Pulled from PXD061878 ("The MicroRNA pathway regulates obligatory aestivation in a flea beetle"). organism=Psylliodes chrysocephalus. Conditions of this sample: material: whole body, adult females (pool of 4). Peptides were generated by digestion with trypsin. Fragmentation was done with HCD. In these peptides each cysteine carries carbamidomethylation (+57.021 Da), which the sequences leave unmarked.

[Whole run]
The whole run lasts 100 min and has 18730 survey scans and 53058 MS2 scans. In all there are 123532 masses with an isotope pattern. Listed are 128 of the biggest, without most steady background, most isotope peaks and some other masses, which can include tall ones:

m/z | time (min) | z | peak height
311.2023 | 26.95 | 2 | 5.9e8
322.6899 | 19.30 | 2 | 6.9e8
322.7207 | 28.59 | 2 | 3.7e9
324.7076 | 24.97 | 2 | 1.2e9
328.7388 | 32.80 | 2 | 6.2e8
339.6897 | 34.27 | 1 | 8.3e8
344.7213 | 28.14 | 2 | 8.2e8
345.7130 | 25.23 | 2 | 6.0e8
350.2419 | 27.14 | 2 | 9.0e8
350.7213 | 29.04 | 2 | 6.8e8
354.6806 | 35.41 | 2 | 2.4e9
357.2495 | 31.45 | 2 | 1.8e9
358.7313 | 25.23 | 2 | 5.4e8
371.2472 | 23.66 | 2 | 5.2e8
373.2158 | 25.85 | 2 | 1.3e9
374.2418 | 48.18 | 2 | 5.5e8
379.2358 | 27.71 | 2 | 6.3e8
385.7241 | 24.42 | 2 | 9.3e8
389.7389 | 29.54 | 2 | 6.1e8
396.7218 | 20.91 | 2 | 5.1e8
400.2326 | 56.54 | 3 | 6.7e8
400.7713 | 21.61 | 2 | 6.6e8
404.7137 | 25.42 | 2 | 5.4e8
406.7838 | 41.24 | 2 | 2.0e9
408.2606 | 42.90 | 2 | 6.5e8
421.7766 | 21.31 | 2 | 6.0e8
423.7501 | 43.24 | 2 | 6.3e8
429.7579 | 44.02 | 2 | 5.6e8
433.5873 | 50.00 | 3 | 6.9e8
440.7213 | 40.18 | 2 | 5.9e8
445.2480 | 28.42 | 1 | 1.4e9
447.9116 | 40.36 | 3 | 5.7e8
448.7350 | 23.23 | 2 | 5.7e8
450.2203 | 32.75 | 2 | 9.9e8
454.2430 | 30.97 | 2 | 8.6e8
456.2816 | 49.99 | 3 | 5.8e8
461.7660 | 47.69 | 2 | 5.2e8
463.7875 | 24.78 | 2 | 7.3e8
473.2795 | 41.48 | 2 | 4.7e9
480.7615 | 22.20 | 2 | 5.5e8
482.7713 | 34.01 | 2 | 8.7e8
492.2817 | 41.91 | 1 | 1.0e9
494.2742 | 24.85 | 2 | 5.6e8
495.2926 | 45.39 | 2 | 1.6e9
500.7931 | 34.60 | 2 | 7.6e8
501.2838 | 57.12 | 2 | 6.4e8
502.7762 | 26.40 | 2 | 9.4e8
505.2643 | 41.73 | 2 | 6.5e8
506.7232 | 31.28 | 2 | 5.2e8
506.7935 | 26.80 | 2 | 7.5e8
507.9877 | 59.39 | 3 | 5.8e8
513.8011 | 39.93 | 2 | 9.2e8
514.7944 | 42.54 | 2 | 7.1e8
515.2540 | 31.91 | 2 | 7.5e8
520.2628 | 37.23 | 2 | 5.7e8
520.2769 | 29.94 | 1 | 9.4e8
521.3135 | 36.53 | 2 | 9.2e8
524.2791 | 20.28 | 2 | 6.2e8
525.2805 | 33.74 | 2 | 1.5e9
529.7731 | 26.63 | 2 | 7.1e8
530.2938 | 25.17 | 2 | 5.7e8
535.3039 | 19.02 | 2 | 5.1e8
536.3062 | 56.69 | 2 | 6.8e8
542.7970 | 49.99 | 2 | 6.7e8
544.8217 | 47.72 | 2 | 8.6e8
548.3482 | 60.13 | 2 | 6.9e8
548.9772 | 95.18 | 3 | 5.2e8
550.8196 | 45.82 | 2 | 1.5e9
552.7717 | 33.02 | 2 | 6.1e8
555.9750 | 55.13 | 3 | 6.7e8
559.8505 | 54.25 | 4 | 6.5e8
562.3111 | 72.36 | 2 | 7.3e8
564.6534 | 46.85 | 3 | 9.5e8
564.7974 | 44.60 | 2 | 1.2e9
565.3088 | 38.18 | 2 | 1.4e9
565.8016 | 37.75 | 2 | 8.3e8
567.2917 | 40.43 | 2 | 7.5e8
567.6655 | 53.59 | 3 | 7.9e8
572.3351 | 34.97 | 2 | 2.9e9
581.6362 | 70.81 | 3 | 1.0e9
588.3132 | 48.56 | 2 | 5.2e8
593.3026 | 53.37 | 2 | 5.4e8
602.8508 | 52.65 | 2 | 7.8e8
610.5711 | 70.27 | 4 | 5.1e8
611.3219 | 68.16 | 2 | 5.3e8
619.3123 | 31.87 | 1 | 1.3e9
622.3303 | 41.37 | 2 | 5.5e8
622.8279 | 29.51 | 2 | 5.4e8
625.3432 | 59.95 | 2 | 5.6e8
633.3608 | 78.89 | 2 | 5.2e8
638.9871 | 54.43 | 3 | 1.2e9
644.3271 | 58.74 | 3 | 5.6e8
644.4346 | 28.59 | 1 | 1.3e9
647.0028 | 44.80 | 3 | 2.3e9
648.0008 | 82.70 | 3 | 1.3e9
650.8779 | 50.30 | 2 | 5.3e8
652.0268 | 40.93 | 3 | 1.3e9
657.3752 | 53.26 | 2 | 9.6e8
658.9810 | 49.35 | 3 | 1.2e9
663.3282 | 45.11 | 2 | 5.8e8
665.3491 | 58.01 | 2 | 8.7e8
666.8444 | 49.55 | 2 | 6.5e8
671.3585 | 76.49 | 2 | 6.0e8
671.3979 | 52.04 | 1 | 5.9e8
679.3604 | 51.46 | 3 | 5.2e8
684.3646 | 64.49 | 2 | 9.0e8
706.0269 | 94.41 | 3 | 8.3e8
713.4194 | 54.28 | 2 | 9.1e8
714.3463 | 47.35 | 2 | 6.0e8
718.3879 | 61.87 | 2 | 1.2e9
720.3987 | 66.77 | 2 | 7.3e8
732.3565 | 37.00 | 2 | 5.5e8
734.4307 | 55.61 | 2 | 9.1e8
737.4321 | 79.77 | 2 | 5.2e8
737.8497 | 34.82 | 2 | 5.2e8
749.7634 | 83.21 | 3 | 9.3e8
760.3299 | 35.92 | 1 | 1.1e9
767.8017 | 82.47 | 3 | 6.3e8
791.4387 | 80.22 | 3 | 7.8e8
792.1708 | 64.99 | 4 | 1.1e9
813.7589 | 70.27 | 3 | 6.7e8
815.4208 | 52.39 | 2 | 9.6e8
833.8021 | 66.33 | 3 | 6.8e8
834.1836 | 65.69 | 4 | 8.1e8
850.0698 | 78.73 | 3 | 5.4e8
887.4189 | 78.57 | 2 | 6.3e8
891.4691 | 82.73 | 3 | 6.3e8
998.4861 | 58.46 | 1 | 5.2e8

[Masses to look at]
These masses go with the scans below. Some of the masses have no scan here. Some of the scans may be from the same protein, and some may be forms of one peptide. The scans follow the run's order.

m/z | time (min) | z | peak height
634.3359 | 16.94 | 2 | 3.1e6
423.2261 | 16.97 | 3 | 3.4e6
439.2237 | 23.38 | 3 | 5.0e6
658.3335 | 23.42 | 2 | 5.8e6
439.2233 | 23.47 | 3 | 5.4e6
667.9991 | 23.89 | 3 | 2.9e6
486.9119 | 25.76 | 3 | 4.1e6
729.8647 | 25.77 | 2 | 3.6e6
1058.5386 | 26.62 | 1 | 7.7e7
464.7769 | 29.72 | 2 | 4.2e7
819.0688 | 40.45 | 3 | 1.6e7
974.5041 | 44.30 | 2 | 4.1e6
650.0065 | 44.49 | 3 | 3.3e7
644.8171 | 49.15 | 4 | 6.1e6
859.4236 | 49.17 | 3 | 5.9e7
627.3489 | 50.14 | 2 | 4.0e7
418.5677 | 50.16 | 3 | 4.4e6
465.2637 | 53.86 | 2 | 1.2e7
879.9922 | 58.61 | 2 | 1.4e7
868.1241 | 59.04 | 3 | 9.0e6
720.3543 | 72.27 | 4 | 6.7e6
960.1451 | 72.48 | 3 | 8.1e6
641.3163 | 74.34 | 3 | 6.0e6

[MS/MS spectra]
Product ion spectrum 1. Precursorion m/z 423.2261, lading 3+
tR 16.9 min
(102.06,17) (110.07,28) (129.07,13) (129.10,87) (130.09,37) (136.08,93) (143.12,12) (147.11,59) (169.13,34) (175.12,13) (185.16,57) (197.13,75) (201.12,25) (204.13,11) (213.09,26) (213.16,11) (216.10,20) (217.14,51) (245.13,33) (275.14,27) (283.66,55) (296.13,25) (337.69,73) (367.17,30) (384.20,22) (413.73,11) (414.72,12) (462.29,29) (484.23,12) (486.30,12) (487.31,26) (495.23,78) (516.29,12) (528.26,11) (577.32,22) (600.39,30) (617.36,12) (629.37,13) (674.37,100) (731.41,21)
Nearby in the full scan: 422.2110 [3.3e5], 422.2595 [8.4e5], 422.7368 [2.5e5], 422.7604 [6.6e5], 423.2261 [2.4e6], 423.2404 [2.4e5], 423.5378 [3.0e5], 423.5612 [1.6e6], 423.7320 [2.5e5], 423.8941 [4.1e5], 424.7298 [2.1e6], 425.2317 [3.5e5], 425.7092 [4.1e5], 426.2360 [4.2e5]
Peak assignments: 674.37 [y6], 129.10 [y1-H2O], 495.23 [b5], 337.69 [y6 2+], 147.11 [y1], 130.09 [y1-NH3], 367.17 [b4], 462.29 [y4], 110.07 [immonium H], 296.13 [b3], 577.32 [y5]
Candidate: ASHAQVPDTTLK (prob. 99%)
Source protein: non-specific serine/threonine protein kinase (PSYICH_LOCUS4557, A0A9P0CR31)

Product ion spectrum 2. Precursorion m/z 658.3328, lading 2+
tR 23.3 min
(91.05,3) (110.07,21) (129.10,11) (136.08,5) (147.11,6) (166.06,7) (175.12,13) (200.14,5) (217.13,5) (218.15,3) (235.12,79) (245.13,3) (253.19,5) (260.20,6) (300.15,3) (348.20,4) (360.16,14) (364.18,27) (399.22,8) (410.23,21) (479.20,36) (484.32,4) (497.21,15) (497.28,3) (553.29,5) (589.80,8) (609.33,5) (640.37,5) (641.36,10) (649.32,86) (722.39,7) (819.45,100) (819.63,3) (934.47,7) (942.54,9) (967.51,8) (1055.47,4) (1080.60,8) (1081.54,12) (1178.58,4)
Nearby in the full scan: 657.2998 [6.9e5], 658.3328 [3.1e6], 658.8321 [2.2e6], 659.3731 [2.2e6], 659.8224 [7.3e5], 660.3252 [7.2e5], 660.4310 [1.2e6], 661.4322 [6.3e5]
Peak assignments: 819.45 [y9], 649.32 [precursor-H2O 2+], 235.12 [b2], 479.20 [b4-H2O], 364.18 [b3-H2O], 110.07 [immonium H], 410.23 [y9 2+], 497.21 [b4], 360.16 [internal PFD], 175.12 [y1], 1081.54 [y11], 589.80 [y12 2+], 722.39 [y8], 934.47 [y10], 217.13 [internal PF-CO], 1178.58 [y12], 245.13 [internal PF], 497.28 [y5]
Candidate: HPFDPPGAPGAPR (prob. 99%)
Source protein: non-specific serine/threonine protein kinase (PSYICH_LOCUS4557, A0A9P0CR31)

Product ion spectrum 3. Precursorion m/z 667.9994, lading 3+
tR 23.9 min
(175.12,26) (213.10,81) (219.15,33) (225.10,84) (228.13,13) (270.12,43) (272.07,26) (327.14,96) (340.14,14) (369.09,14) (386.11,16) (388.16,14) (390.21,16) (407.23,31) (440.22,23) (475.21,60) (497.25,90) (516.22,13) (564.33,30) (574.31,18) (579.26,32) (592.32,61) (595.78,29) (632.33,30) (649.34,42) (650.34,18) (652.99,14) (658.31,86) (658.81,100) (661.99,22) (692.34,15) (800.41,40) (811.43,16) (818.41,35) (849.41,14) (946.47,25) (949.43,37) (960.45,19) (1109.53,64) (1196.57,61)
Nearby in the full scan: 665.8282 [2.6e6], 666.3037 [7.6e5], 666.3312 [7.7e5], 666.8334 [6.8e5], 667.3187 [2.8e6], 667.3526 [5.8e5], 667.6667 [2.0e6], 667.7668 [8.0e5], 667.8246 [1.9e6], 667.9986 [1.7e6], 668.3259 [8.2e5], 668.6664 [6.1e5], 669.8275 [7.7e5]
Peak assignments: 595.78 [b10 2+], 175.12 [y1], 661.99 [precursor-NH3 3+], 811.43 [y7], 849.41 [y15 2+]
Candidate: FRVEASNRDDTGTYTIR picked at isotope +1 (prob. 60%)
Source protein: non-specific serine/threonine protein kinase (PSYICH_LOCUS4557, A0A9P0CR31), if the peptide is right

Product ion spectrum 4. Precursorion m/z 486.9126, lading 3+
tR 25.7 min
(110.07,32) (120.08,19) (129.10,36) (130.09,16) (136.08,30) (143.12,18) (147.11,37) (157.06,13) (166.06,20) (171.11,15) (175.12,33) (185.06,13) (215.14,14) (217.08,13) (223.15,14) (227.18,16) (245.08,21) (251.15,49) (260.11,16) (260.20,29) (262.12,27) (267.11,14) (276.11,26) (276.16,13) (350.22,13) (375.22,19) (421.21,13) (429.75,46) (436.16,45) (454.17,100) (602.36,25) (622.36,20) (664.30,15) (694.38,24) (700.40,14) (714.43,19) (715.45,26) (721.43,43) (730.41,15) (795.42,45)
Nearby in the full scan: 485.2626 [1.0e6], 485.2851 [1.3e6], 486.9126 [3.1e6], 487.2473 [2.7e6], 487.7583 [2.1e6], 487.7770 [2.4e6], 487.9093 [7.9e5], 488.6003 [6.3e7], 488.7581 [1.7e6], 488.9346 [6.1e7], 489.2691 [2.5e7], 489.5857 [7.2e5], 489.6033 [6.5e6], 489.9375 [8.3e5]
Peak assignments: 454.17 [b5], 795.42 [y7], 436.16 [b5-H2O], 147.11 [y1], 129.10 [y1-H2O], 110.07 [immonium H], 136.08 [immonium Y], 276.11 [b6 2+], 694.38 [y6], 375.22 [y3], 130.09 [y1-NH3], 664.30 [b7], 267.11 [b6-H2O 2+], 215.14 [internal IT], 276.16 [y2], 421.21 [internal TGYV]
Candidate: HDGGSPITGYVVEK (prob. 99%)
Source protein: non-specific serine/threonine protein kinase (PSYICH_LOCUS4557, A0A9P0CR31)

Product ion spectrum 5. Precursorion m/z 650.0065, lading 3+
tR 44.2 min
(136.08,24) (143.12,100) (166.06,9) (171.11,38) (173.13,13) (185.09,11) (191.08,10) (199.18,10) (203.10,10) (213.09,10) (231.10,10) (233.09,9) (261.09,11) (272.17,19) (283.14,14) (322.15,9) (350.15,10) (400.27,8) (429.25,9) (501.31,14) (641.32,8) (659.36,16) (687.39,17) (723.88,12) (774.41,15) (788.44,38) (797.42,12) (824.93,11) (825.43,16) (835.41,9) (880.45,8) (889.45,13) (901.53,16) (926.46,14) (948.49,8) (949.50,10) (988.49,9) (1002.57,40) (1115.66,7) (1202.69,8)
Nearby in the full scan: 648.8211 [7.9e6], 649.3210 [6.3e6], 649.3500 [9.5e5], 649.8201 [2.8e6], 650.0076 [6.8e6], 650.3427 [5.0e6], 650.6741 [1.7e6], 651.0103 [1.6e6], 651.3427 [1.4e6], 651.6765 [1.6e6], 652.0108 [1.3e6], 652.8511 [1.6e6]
Peak assignments: 143.12 [a2], 1002.57 [y8], 788.44 [y6], 171.11 [b2], 272.17 [y2], 687.39 [y5], 901.53 [y7], 659.36 [y11 2+], 774.41 [y13 2+], 501.31 [y4], 889.45 [y15 2+], 723.88 [y12 2+], 824.93 [y14 2+], 185.09 [internal TT-H2O], 213.09 [internal ET-H2O], 203.10 [internal TT], 231.10 [internal ET], 400.27 [y3], 1202.69 [y10], 880.45 [y15-H2O 2+], 1115.66 [y9]
Candidate: GIETTEDSITITWTKPR (prob. 99%)
Source protein: non-specific serine/threonine protein kinase (PSYICH_LOCUS4557, A0A9P0CR31)

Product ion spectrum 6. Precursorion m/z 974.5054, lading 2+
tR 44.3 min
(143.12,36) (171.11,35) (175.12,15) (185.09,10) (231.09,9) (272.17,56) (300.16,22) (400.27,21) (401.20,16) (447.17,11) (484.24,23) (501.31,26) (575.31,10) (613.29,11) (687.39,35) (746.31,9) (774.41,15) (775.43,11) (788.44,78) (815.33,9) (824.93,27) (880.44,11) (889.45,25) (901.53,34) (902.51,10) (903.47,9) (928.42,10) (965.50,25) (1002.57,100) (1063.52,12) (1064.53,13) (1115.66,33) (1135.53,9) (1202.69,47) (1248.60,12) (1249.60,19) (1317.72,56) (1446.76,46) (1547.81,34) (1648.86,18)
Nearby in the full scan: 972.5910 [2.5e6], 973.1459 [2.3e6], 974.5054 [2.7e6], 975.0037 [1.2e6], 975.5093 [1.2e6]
Same neutral mass as scan 5, in a different charge state and at about the same time. The peaks in common include that scan's y6, y7, y8, y9, y10, y13 2+, y14 2+ and y15 2+.
Peak assignments: 1002.57 [y8], 788.44 [y6], 1317.72 [y11], 272.17 [y2], 1202.69 [y10], 1446.76 [y12], 143.12 [a2], 171.11 [b2], 687.39 [y5], 1547.81 [y13], 901.53 [y7], 1115.66 [y9], 824.93 [y14 2+], 501.31 [y4], 965.50 [precursor-H2O 2+], 889.45 [y15 2+], 484.24 [b5-H2O], 300.16 [b3], 400.27 [y3], 1648.86 [y14], 401.20 [b4], 175.12 [y1], 774.41 [y13 2+], 613.29 [b6-H2O], 447.17 [internal TTED], 880.44 [y15-H2O 2+], 928.42 [b9-H2O]
Candidate: GIETTEDSITITWTKPR (prob. 99%)
Source protein: non-specific serine/threonine protein kinase (PSYICH_LOCUS4557, A0A9P0CR31)

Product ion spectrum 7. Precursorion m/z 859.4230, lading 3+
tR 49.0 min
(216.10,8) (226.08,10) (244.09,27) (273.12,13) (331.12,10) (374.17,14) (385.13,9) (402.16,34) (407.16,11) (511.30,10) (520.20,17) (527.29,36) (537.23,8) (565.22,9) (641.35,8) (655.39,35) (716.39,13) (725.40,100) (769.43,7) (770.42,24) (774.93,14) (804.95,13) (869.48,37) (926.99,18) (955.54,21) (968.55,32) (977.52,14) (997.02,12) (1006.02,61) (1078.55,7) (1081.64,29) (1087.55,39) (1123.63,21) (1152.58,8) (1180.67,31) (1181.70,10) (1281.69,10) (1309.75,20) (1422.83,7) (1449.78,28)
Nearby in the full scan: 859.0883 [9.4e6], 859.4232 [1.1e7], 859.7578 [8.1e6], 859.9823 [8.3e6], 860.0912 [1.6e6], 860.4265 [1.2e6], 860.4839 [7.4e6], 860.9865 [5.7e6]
Peak assignments: 1006.02 [y19 2+], 1087.55 [y20 2+], 869.48 [y8], 527.29 [y5], 655.39 [y6], 402.16 [b4], 968.55 [y9], 1081.64 [y10], 244.09 [internal NE], 770.42 [y7], 1309.75 [y12], 926.99 [y17 2+], 977.52 [y18 2+], 374.17 [a4], 273.12 [b3], 804.95 [y15 2+], 997.02 [y19-H2O 2+], 407.16 [internal NEY], 331.12 [internal SNE], 226.08 [internal NE-H2O], 385.13 [b4-NH3], 565.22 [b5], 537.23 [a5], 216.10 [internal NE-CO], 769.43 [y14 2+], 1078.55 [y20-H2O 2+], 1422.83 [y13]
Candidate: ASNEYGTDEADIEVIVVDKPGTPR picked at isotope +1 (prob. 99%)
Source protein: non-specific serine/threonine protein kinase (PSYICH_LOCUS4557, A0A9P0CR31)

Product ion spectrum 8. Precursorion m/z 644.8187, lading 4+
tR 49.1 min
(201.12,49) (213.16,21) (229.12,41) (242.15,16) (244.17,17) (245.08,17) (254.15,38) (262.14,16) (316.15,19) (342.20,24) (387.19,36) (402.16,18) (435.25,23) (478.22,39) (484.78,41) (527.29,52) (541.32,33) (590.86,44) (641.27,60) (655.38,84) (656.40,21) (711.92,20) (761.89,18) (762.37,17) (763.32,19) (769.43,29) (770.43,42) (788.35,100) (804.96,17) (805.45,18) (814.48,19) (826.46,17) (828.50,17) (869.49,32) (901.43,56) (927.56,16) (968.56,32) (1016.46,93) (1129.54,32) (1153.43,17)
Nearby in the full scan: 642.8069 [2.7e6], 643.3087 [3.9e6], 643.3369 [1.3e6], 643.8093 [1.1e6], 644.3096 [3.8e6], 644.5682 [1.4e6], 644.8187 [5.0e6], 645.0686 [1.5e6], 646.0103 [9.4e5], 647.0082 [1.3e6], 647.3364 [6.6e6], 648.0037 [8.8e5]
Peak assignments: 655.38 [y6], 527.29 [y5], 201.12 [internal DI-CO], 590.86 [y11 2+], 770.43 [y7], 229.12 [internal DI], 484.78 [y9 2+], 541.32 [y10 2+], 869.49 [y8], 968.56 [y9], 769.43 [y14 2+], 342.20 [internal IEV], 435.25 [y8 2+], 213.16 [internal VI], 711.92 [y13 2+], 402.16 [b4], 805.45 [y15 2+ iso1], 245.08 [internal DE], 1153.43 [b11], 804.96 [y15 2+]
Candidate: ASNEYGTDEADIEVIVVDKPGTPR picked at isotope +1 (prob. 90%)
Source protein: non-specific serine/threonine protein kinase (PSYICH_LOCUS4557, A0A9P0CR31)

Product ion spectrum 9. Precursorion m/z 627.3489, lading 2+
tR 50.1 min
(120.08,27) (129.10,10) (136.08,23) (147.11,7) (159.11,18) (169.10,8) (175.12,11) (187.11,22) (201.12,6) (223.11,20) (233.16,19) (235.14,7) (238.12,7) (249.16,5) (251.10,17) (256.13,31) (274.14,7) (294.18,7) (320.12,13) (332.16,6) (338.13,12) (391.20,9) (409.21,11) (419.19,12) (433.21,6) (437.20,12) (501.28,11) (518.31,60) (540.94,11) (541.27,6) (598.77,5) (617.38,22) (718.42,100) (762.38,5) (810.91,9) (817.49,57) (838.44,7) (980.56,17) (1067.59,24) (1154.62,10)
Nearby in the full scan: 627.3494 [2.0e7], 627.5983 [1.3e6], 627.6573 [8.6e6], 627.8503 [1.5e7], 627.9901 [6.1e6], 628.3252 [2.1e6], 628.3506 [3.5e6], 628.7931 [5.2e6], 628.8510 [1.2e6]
Peak assignments: 718.42 [y6], 518.31 [y4], 817.49 [y7], 256.13 [b3-H2O], 120.08 [immonium F], 1067.59 [y9], 136.08 [immonium Y], 617.38 [y5], 187.11 [b2], 223.11 [internal SY-CO], 159.11 [a2], 980.56 [y8], 251.10 [internal SY], 320.12 [internal SSY-H2O], 338.13 [internal SSY], 419.19 [b4-H2O], 437.20 [b4], 175.12 [y1], 501.28 [y4-NH3], 409.21 [a4], 1154.62 [y10], 169.10 [b2-H2O], 274.14 [b3], 201.12 [internal VT]
Candidate: VSSYVTVPFVR (prob. 99%)
Source protein: non-specific serine/threonine protein kinase (PSYICH_LOCUS4557, A0A9P0CR31)

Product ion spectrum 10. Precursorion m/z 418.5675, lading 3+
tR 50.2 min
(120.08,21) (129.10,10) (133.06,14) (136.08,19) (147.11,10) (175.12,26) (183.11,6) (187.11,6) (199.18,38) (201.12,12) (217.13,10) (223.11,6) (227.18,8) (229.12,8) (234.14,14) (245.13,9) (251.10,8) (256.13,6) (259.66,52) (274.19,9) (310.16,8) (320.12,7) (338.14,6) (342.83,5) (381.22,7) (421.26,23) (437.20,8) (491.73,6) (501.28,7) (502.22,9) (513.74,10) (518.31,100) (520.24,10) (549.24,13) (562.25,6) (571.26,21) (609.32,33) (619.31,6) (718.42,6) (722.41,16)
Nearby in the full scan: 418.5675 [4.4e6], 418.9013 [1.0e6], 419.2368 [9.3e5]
Same neutral mass as scan 9, at another charge and at about the same time. Recurring here: that scan's b2, b4, y1, y4 and y6.
Peak assignments: 518.31 [y4], 259.66 [y4 2+], 175.12 [y1], 421.26 [y3], 120.08 [immonium F], 136.08 [immonium Y], 201.12 [internal VT], 217.13 [internal PF-CO], 245.13 [internal PF], 274.19 [y2], 437.20 [b4], 251.10 [internal SY], 501.28 [y4-NH3], 320.12 [internal SSY-H2O], 183.11 [internal VT-H2O], 223.11 [internal SY-CO], 187.11 [b2], 338.14 [internal SSY], 256.13 [b3-H2O], 718.42 [y6], 619.31 [b6-H2O]
Candidate: VSSYVTVPFVR (prob. 99%)
Source protein: non-specific serine/threonine protein kinase (PSYICH_LOCUS4557, A0A9P0CR31)

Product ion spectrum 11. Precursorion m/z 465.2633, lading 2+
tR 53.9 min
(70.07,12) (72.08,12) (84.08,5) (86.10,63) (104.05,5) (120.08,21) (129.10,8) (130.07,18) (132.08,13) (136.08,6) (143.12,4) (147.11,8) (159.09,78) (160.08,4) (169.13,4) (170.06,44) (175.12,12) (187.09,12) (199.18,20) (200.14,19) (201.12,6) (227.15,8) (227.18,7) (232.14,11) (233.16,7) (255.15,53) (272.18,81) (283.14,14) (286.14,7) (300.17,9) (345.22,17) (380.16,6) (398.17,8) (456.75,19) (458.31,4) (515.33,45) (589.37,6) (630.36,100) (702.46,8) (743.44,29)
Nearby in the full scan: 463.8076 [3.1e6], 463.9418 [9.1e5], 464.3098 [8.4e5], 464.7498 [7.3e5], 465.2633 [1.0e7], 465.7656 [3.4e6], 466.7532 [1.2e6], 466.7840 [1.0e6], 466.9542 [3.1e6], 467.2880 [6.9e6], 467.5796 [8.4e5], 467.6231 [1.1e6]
Peak assignments: 630.36 [y6], 272.18 [a2], 159.09 [immonium W], 86.10 [immonium L/I], 515.33 [y5], 743.44 [y7], 199.18 [internal II-CO], 456.75 [precursor-NH3 2+], 345.22 [y3], 175.12 [y1], 232.14 [y2], 300.17 [b2], 227.18 [internal II], 286.14 [internal LDG], 458.31 [y4]
Candidate: WLDGIIGR (prob. 99%)
Source protein: non-specific serine/threonine protein kinase (PSYICH_LOCUS4557, A0A9P0CR31)

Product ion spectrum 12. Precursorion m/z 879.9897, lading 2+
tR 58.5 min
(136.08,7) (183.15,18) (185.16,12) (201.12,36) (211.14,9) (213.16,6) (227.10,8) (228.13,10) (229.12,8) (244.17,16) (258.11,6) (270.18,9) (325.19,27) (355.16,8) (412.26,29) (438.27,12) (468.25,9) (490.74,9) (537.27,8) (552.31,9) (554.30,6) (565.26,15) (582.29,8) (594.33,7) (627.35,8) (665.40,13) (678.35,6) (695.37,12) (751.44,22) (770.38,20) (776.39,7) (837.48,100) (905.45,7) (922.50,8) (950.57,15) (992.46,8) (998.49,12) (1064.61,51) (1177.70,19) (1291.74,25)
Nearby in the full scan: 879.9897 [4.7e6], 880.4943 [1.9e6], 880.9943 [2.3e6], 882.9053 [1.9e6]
Peak assignments: 837.48 [y9], 1064.61 [y11], 201.12 [internal LS], 412.26 [y4], 325.19 [internal PIN], 1291.74 [y13], 751.44 [y15 2+], 1177.70 [y12], 183.15 [internal PI-CO], 244.17 [y2], 950.57 [y10], 565.26 [b6-NH3], 665.40 [internal PININI], 438.27 [internal PINI], 695.37 [b7], 228.13 [internal IN], 468.25 [b5], 552.31 [internal PININ], 211.14 [internal PI], 582.29 [b6], 227.10 [internal EP], 922.50 [b9], 355.16 [b4], 627.35 [y7], 678.35 [b7-NH3], 258.11 [b3]
Candidate: AGEPININIPLSGAPAPK (prob. 99%)
Source protein: non-specific serine/threonine protein kinase (PSYICH_LOCUS4557, A0A9P0CR31)

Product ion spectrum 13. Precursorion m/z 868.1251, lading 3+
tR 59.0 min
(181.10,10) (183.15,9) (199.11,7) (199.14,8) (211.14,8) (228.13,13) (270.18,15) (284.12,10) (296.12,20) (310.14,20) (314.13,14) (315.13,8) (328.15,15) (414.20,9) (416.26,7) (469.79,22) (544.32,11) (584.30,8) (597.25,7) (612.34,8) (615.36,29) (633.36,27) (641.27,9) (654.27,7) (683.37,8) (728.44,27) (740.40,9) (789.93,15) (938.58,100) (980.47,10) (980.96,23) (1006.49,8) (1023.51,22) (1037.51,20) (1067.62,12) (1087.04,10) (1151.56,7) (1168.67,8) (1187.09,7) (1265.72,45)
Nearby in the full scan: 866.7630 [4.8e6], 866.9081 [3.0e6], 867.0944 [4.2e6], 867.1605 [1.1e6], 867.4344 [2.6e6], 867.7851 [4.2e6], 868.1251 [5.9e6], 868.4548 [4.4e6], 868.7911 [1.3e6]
Peak assignments: 938.58 [y8], 1265.72 [y11], 615.36 [y5], 728.44 [y6], 633.36 [y11 2+], 1023.51 [b11], 469.79 [y8 2+], 310.14 [internal EPT-H2O], 296.12 [internal EPS-H2O], 270.18 [b3], 328.15 [internal EPT], 789.93 [y14 2+], 314.13 [internal EPS], 1067.62 [y9], 544.32 [y4], 181.10 [internal PT-H2O], 284.12 [internal PGE], 414.20 [internal AVNE], 183.15 [internal PI-CO], 740.40 [b8], 1168.67 [y10], 683.37 [b7], 315.13 [internal NEA], 612.34 [b6], 199.14 [b2], 1006.49 [b11-NH3], 211.14 [internal PI], 597.25 [internal PGEPSE], 416.26 [y3], 199.11 [internal PT]
Candidate: VVAVNEAGPGEPSEPTEPIIAQLQR picked at isotope +1 (prob. 99%)
Source protein: non-specific serine/threonine protein kinase (PSYICH_LOCUS4557, A0A9P0CR31)

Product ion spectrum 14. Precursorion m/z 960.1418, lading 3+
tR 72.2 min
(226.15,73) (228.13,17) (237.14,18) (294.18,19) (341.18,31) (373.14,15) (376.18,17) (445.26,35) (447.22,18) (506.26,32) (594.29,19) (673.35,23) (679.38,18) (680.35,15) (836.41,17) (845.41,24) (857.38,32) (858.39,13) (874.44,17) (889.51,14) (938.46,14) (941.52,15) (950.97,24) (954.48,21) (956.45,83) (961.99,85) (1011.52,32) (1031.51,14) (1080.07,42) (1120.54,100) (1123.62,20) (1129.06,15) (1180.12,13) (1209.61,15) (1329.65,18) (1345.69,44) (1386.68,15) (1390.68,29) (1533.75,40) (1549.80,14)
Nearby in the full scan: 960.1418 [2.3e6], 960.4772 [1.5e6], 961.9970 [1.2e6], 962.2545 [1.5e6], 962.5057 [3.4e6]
Peak assignments: 1120.54 [y10], 961.99 [y17 2+], 956.45 [b9], 226.15 [internal PK], 1345.69 [y12], 1080.07 [y19 2+], 1533.75 [b14], 1011.52 [y18 2+], 857.38 [b8], 341.18 [internal PTAA], 673.35 [y12 2+], 954.48 [precursor-NH3 3+], 594.29 [y5], 447.22 [y4], 1329.65 [b12], 237.14 [internal HV], 376.18 [y3], 874.44 [y23 3+], 1386.68 [b13], 373.14 [b4], 1180.12 [y21 2+]
Candidate: AGEDFSIHVPYIGFPKPTAAWFANDK (prob. 90%)
Source protein: non-specific serine/threonine protein kinase (PSYICH_LOCUS4557, A0A9P0CR31)

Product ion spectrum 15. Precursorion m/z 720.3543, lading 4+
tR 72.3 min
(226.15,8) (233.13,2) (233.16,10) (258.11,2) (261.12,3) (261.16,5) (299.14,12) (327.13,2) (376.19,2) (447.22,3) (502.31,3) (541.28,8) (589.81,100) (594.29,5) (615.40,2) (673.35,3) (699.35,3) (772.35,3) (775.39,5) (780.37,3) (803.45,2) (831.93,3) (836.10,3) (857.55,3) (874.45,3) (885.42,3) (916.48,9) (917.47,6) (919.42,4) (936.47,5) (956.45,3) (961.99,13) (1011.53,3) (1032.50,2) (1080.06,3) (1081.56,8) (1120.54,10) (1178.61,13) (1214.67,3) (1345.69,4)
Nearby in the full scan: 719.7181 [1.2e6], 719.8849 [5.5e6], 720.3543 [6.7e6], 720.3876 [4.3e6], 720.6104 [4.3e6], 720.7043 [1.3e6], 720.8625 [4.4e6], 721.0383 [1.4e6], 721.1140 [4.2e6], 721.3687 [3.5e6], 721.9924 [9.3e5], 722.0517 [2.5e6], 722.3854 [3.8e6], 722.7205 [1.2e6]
The same neutral mass as scan 14, at another charge and at about the same time. Shared peaks include scan 14's y5, y10, y12, y12 2+, y17 2+, y18 2+, y19 2+ and y23 3+.
Peak assignments: 961.99 [y17 2+], 1120.54 [y10], 936.47 [y25 3+], 594.29 [y5], 775.39 [y14 2+], 1345.69 [y12], 447.22 [y4], 956.45 [b9], 874.45 [y23 3+], 673.35 [y12 2+], 831.93 [y15 2+], 1011.53 [y18 2+], 836.10 [y22 3+], 780.37 [y6], 1080.06 [y19 2+], 258.11 [b3], 376.19 [y3]
Candidate: AGEDFSIHVPYIGFPKPTAAWFANDK (prob. 90%)
Source protein: non-specific serine/threonine protein kinase (PSYICH_LOCUS4557, A0A9P0CR31)

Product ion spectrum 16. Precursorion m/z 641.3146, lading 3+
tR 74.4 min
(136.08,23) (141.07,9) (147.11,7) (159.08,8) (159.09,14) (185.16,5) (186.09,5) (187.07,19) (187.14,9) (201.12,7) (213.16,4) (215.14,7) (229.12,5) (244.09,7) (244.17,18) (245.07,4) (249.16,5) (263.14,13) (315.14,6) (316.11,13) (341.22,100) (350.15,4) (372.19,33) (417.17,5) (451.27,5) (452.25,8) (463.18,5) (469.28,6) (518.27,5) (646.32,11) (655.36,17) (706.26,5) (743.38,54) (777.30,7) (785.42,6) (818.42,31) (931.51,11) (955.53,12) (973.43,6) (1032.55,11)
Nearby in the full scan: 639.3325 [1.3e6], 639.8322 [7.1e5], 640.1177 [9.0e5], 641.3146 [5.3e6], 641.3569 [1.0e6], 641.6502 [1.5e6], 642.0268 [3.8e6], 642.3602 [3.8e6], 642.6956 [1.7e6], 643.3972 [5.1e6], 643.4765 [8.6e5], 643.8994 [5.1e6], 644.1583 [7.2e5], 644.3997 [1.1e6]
Peak assignments: 341.22 [y3], 818.42 [y6], 136.08 [immonium Y], 187.07 [b2], 244.17 [y2], 655.36 [y5], 159.09 [immonium W], 316.11 [b3], 1032.55 [y8], 931.51 [y7], 187.14 [internal LT-CO], 159.08 [a2], 452.25 [y4-NH3], 215.14 [internal LT], 147.11 [y1], 777.30 [b8], 244.09 [internal AGD], 315.14 [internal WQ], 469.28 [y4], 973.43 [b10-H2O], 706.26 [b7], 463.18 [b4], 350.15 [internal YW], 245.07 [internal DE]
Candidate: ADEFAGDALTLYWQPPK (prob. 99%)
Source protein: non-specific serine/threonine protein kinase (PSYICH_LOCUS4557, A0A9P0CR31)

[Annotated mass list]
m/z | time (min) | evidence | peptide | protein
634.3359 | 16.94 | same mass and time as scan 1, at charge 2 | ASHAQVPDTTLK | non-specific serine/threonine protein kinase (A0A9P0CR31)
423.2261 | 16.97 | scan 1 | ASHAQVPDTTLK | non-specific serine/threonine protein kinase (A0A9P0CR31)
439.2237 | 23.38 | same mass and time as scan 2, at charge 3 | HPFDPPGAPGAPR | non-specific serine/threonine protein kinase (A0A9P0CR31)
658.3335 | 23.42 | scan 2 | HPFDPPGAPGAPR | non-specific serine/threonine protein kinase (A0A9P0CR31)
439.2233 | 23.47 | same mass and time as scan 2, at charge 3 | HPFDPPGAPGAPR | non-specific serine/threonine protein kinase (A0A9P0CR31)
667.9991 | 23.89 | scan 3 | FRVEASNRDDTGTYTIR picked at isotope +1 (uncertain) | non-specific serine/threonine protein kinase (A0A9P0CR31), if the peptide is right
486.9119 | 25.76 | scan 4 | HDGGSPITGYVVEK | non-specific serine/threonine protein kinase (A0A9P0CR31)
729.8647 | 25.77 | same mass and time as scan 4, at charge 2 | HDGGSPITGYVVEK | non-specific serine/threonine protein kinase (A0A9P0CR31)
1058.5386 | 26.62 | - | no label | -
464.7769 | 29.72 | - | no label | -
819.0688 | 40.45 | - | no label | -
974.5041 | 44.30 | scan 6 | GIETTEDSITITWTKPR | non-specific serine/threonine protein kinase (A0A9P0CR31)
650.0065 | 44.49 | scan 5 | GIETTEDSITITWTKPR | non-specific serine/threonine protein kinase (A0A9P0CR31)
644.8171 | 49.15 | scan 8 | ASNEYGTDEADIEVIVVDKPGTPR picked at isotope +1 | non-specific serine/threonine protein kinase (A0A9P0CR31)
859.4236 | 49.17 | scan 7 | ASNEYGTDEADIEVIVVDKPGTPR picked at isotope +1 | non-specific serine/threonine protein kinase (A0A9P0CR31)
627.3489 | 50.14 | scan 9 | VSSYVTVPFVR | non-specific serine/threonine protein kinase (A0A9P0CR31)
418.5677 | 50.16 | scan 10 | VSSYVTVPFVR | non-specific serine/threonine protein kinase (A0A9P0CR31)
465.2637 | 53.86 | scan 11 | WLDGIIGR | non-specific serine/threonine protein kinase (A0A9P0CR31)
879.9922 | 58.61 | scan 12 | AGEPININIPLSGAPAPK | non-specific serine/threonine protein kinase (A0A9P0CR31)
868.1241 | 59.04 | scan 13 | VVAVNEAGPGEPSEPTEPIIAQLQR picked at isotope +1 | non-specific serine/threonine protein kinase (A0A9P0CR31)
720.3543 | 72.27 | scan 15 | AGEDFSIHVPYIGFPKPTAAWFANDK | non-specific serine/threonine protein kinase (A0A9P0CR31)
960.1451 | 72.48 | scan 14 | AGEDFSIHVPYIGFPKPTAAWFANDK | non-specific serine/threonine protein kinase (A0A9P0CR31)
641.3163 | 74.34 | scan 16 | ADEFAGDALTLYWQPPK | non-specific serine/threonine protein kinase (A0A9P0CR31)

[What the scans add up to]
- Scans 1, 2, 4, 5, 6, 7, 8, 9, 10, 11, 12, 13, 14, 15 and 16: 11 peptides of non-specific serine/threonine protein kinase (PSYICH_LOCUS4557, A0A9P0CR31). These scans cover residues 6123-6130, 6136-6153, 6197-6220, 6389-6413, 6531-6556, 6620-6636, 6661-6671, 6707-6750 and 6761-6772 of its 8904 residues. Scan 3 may belong here too.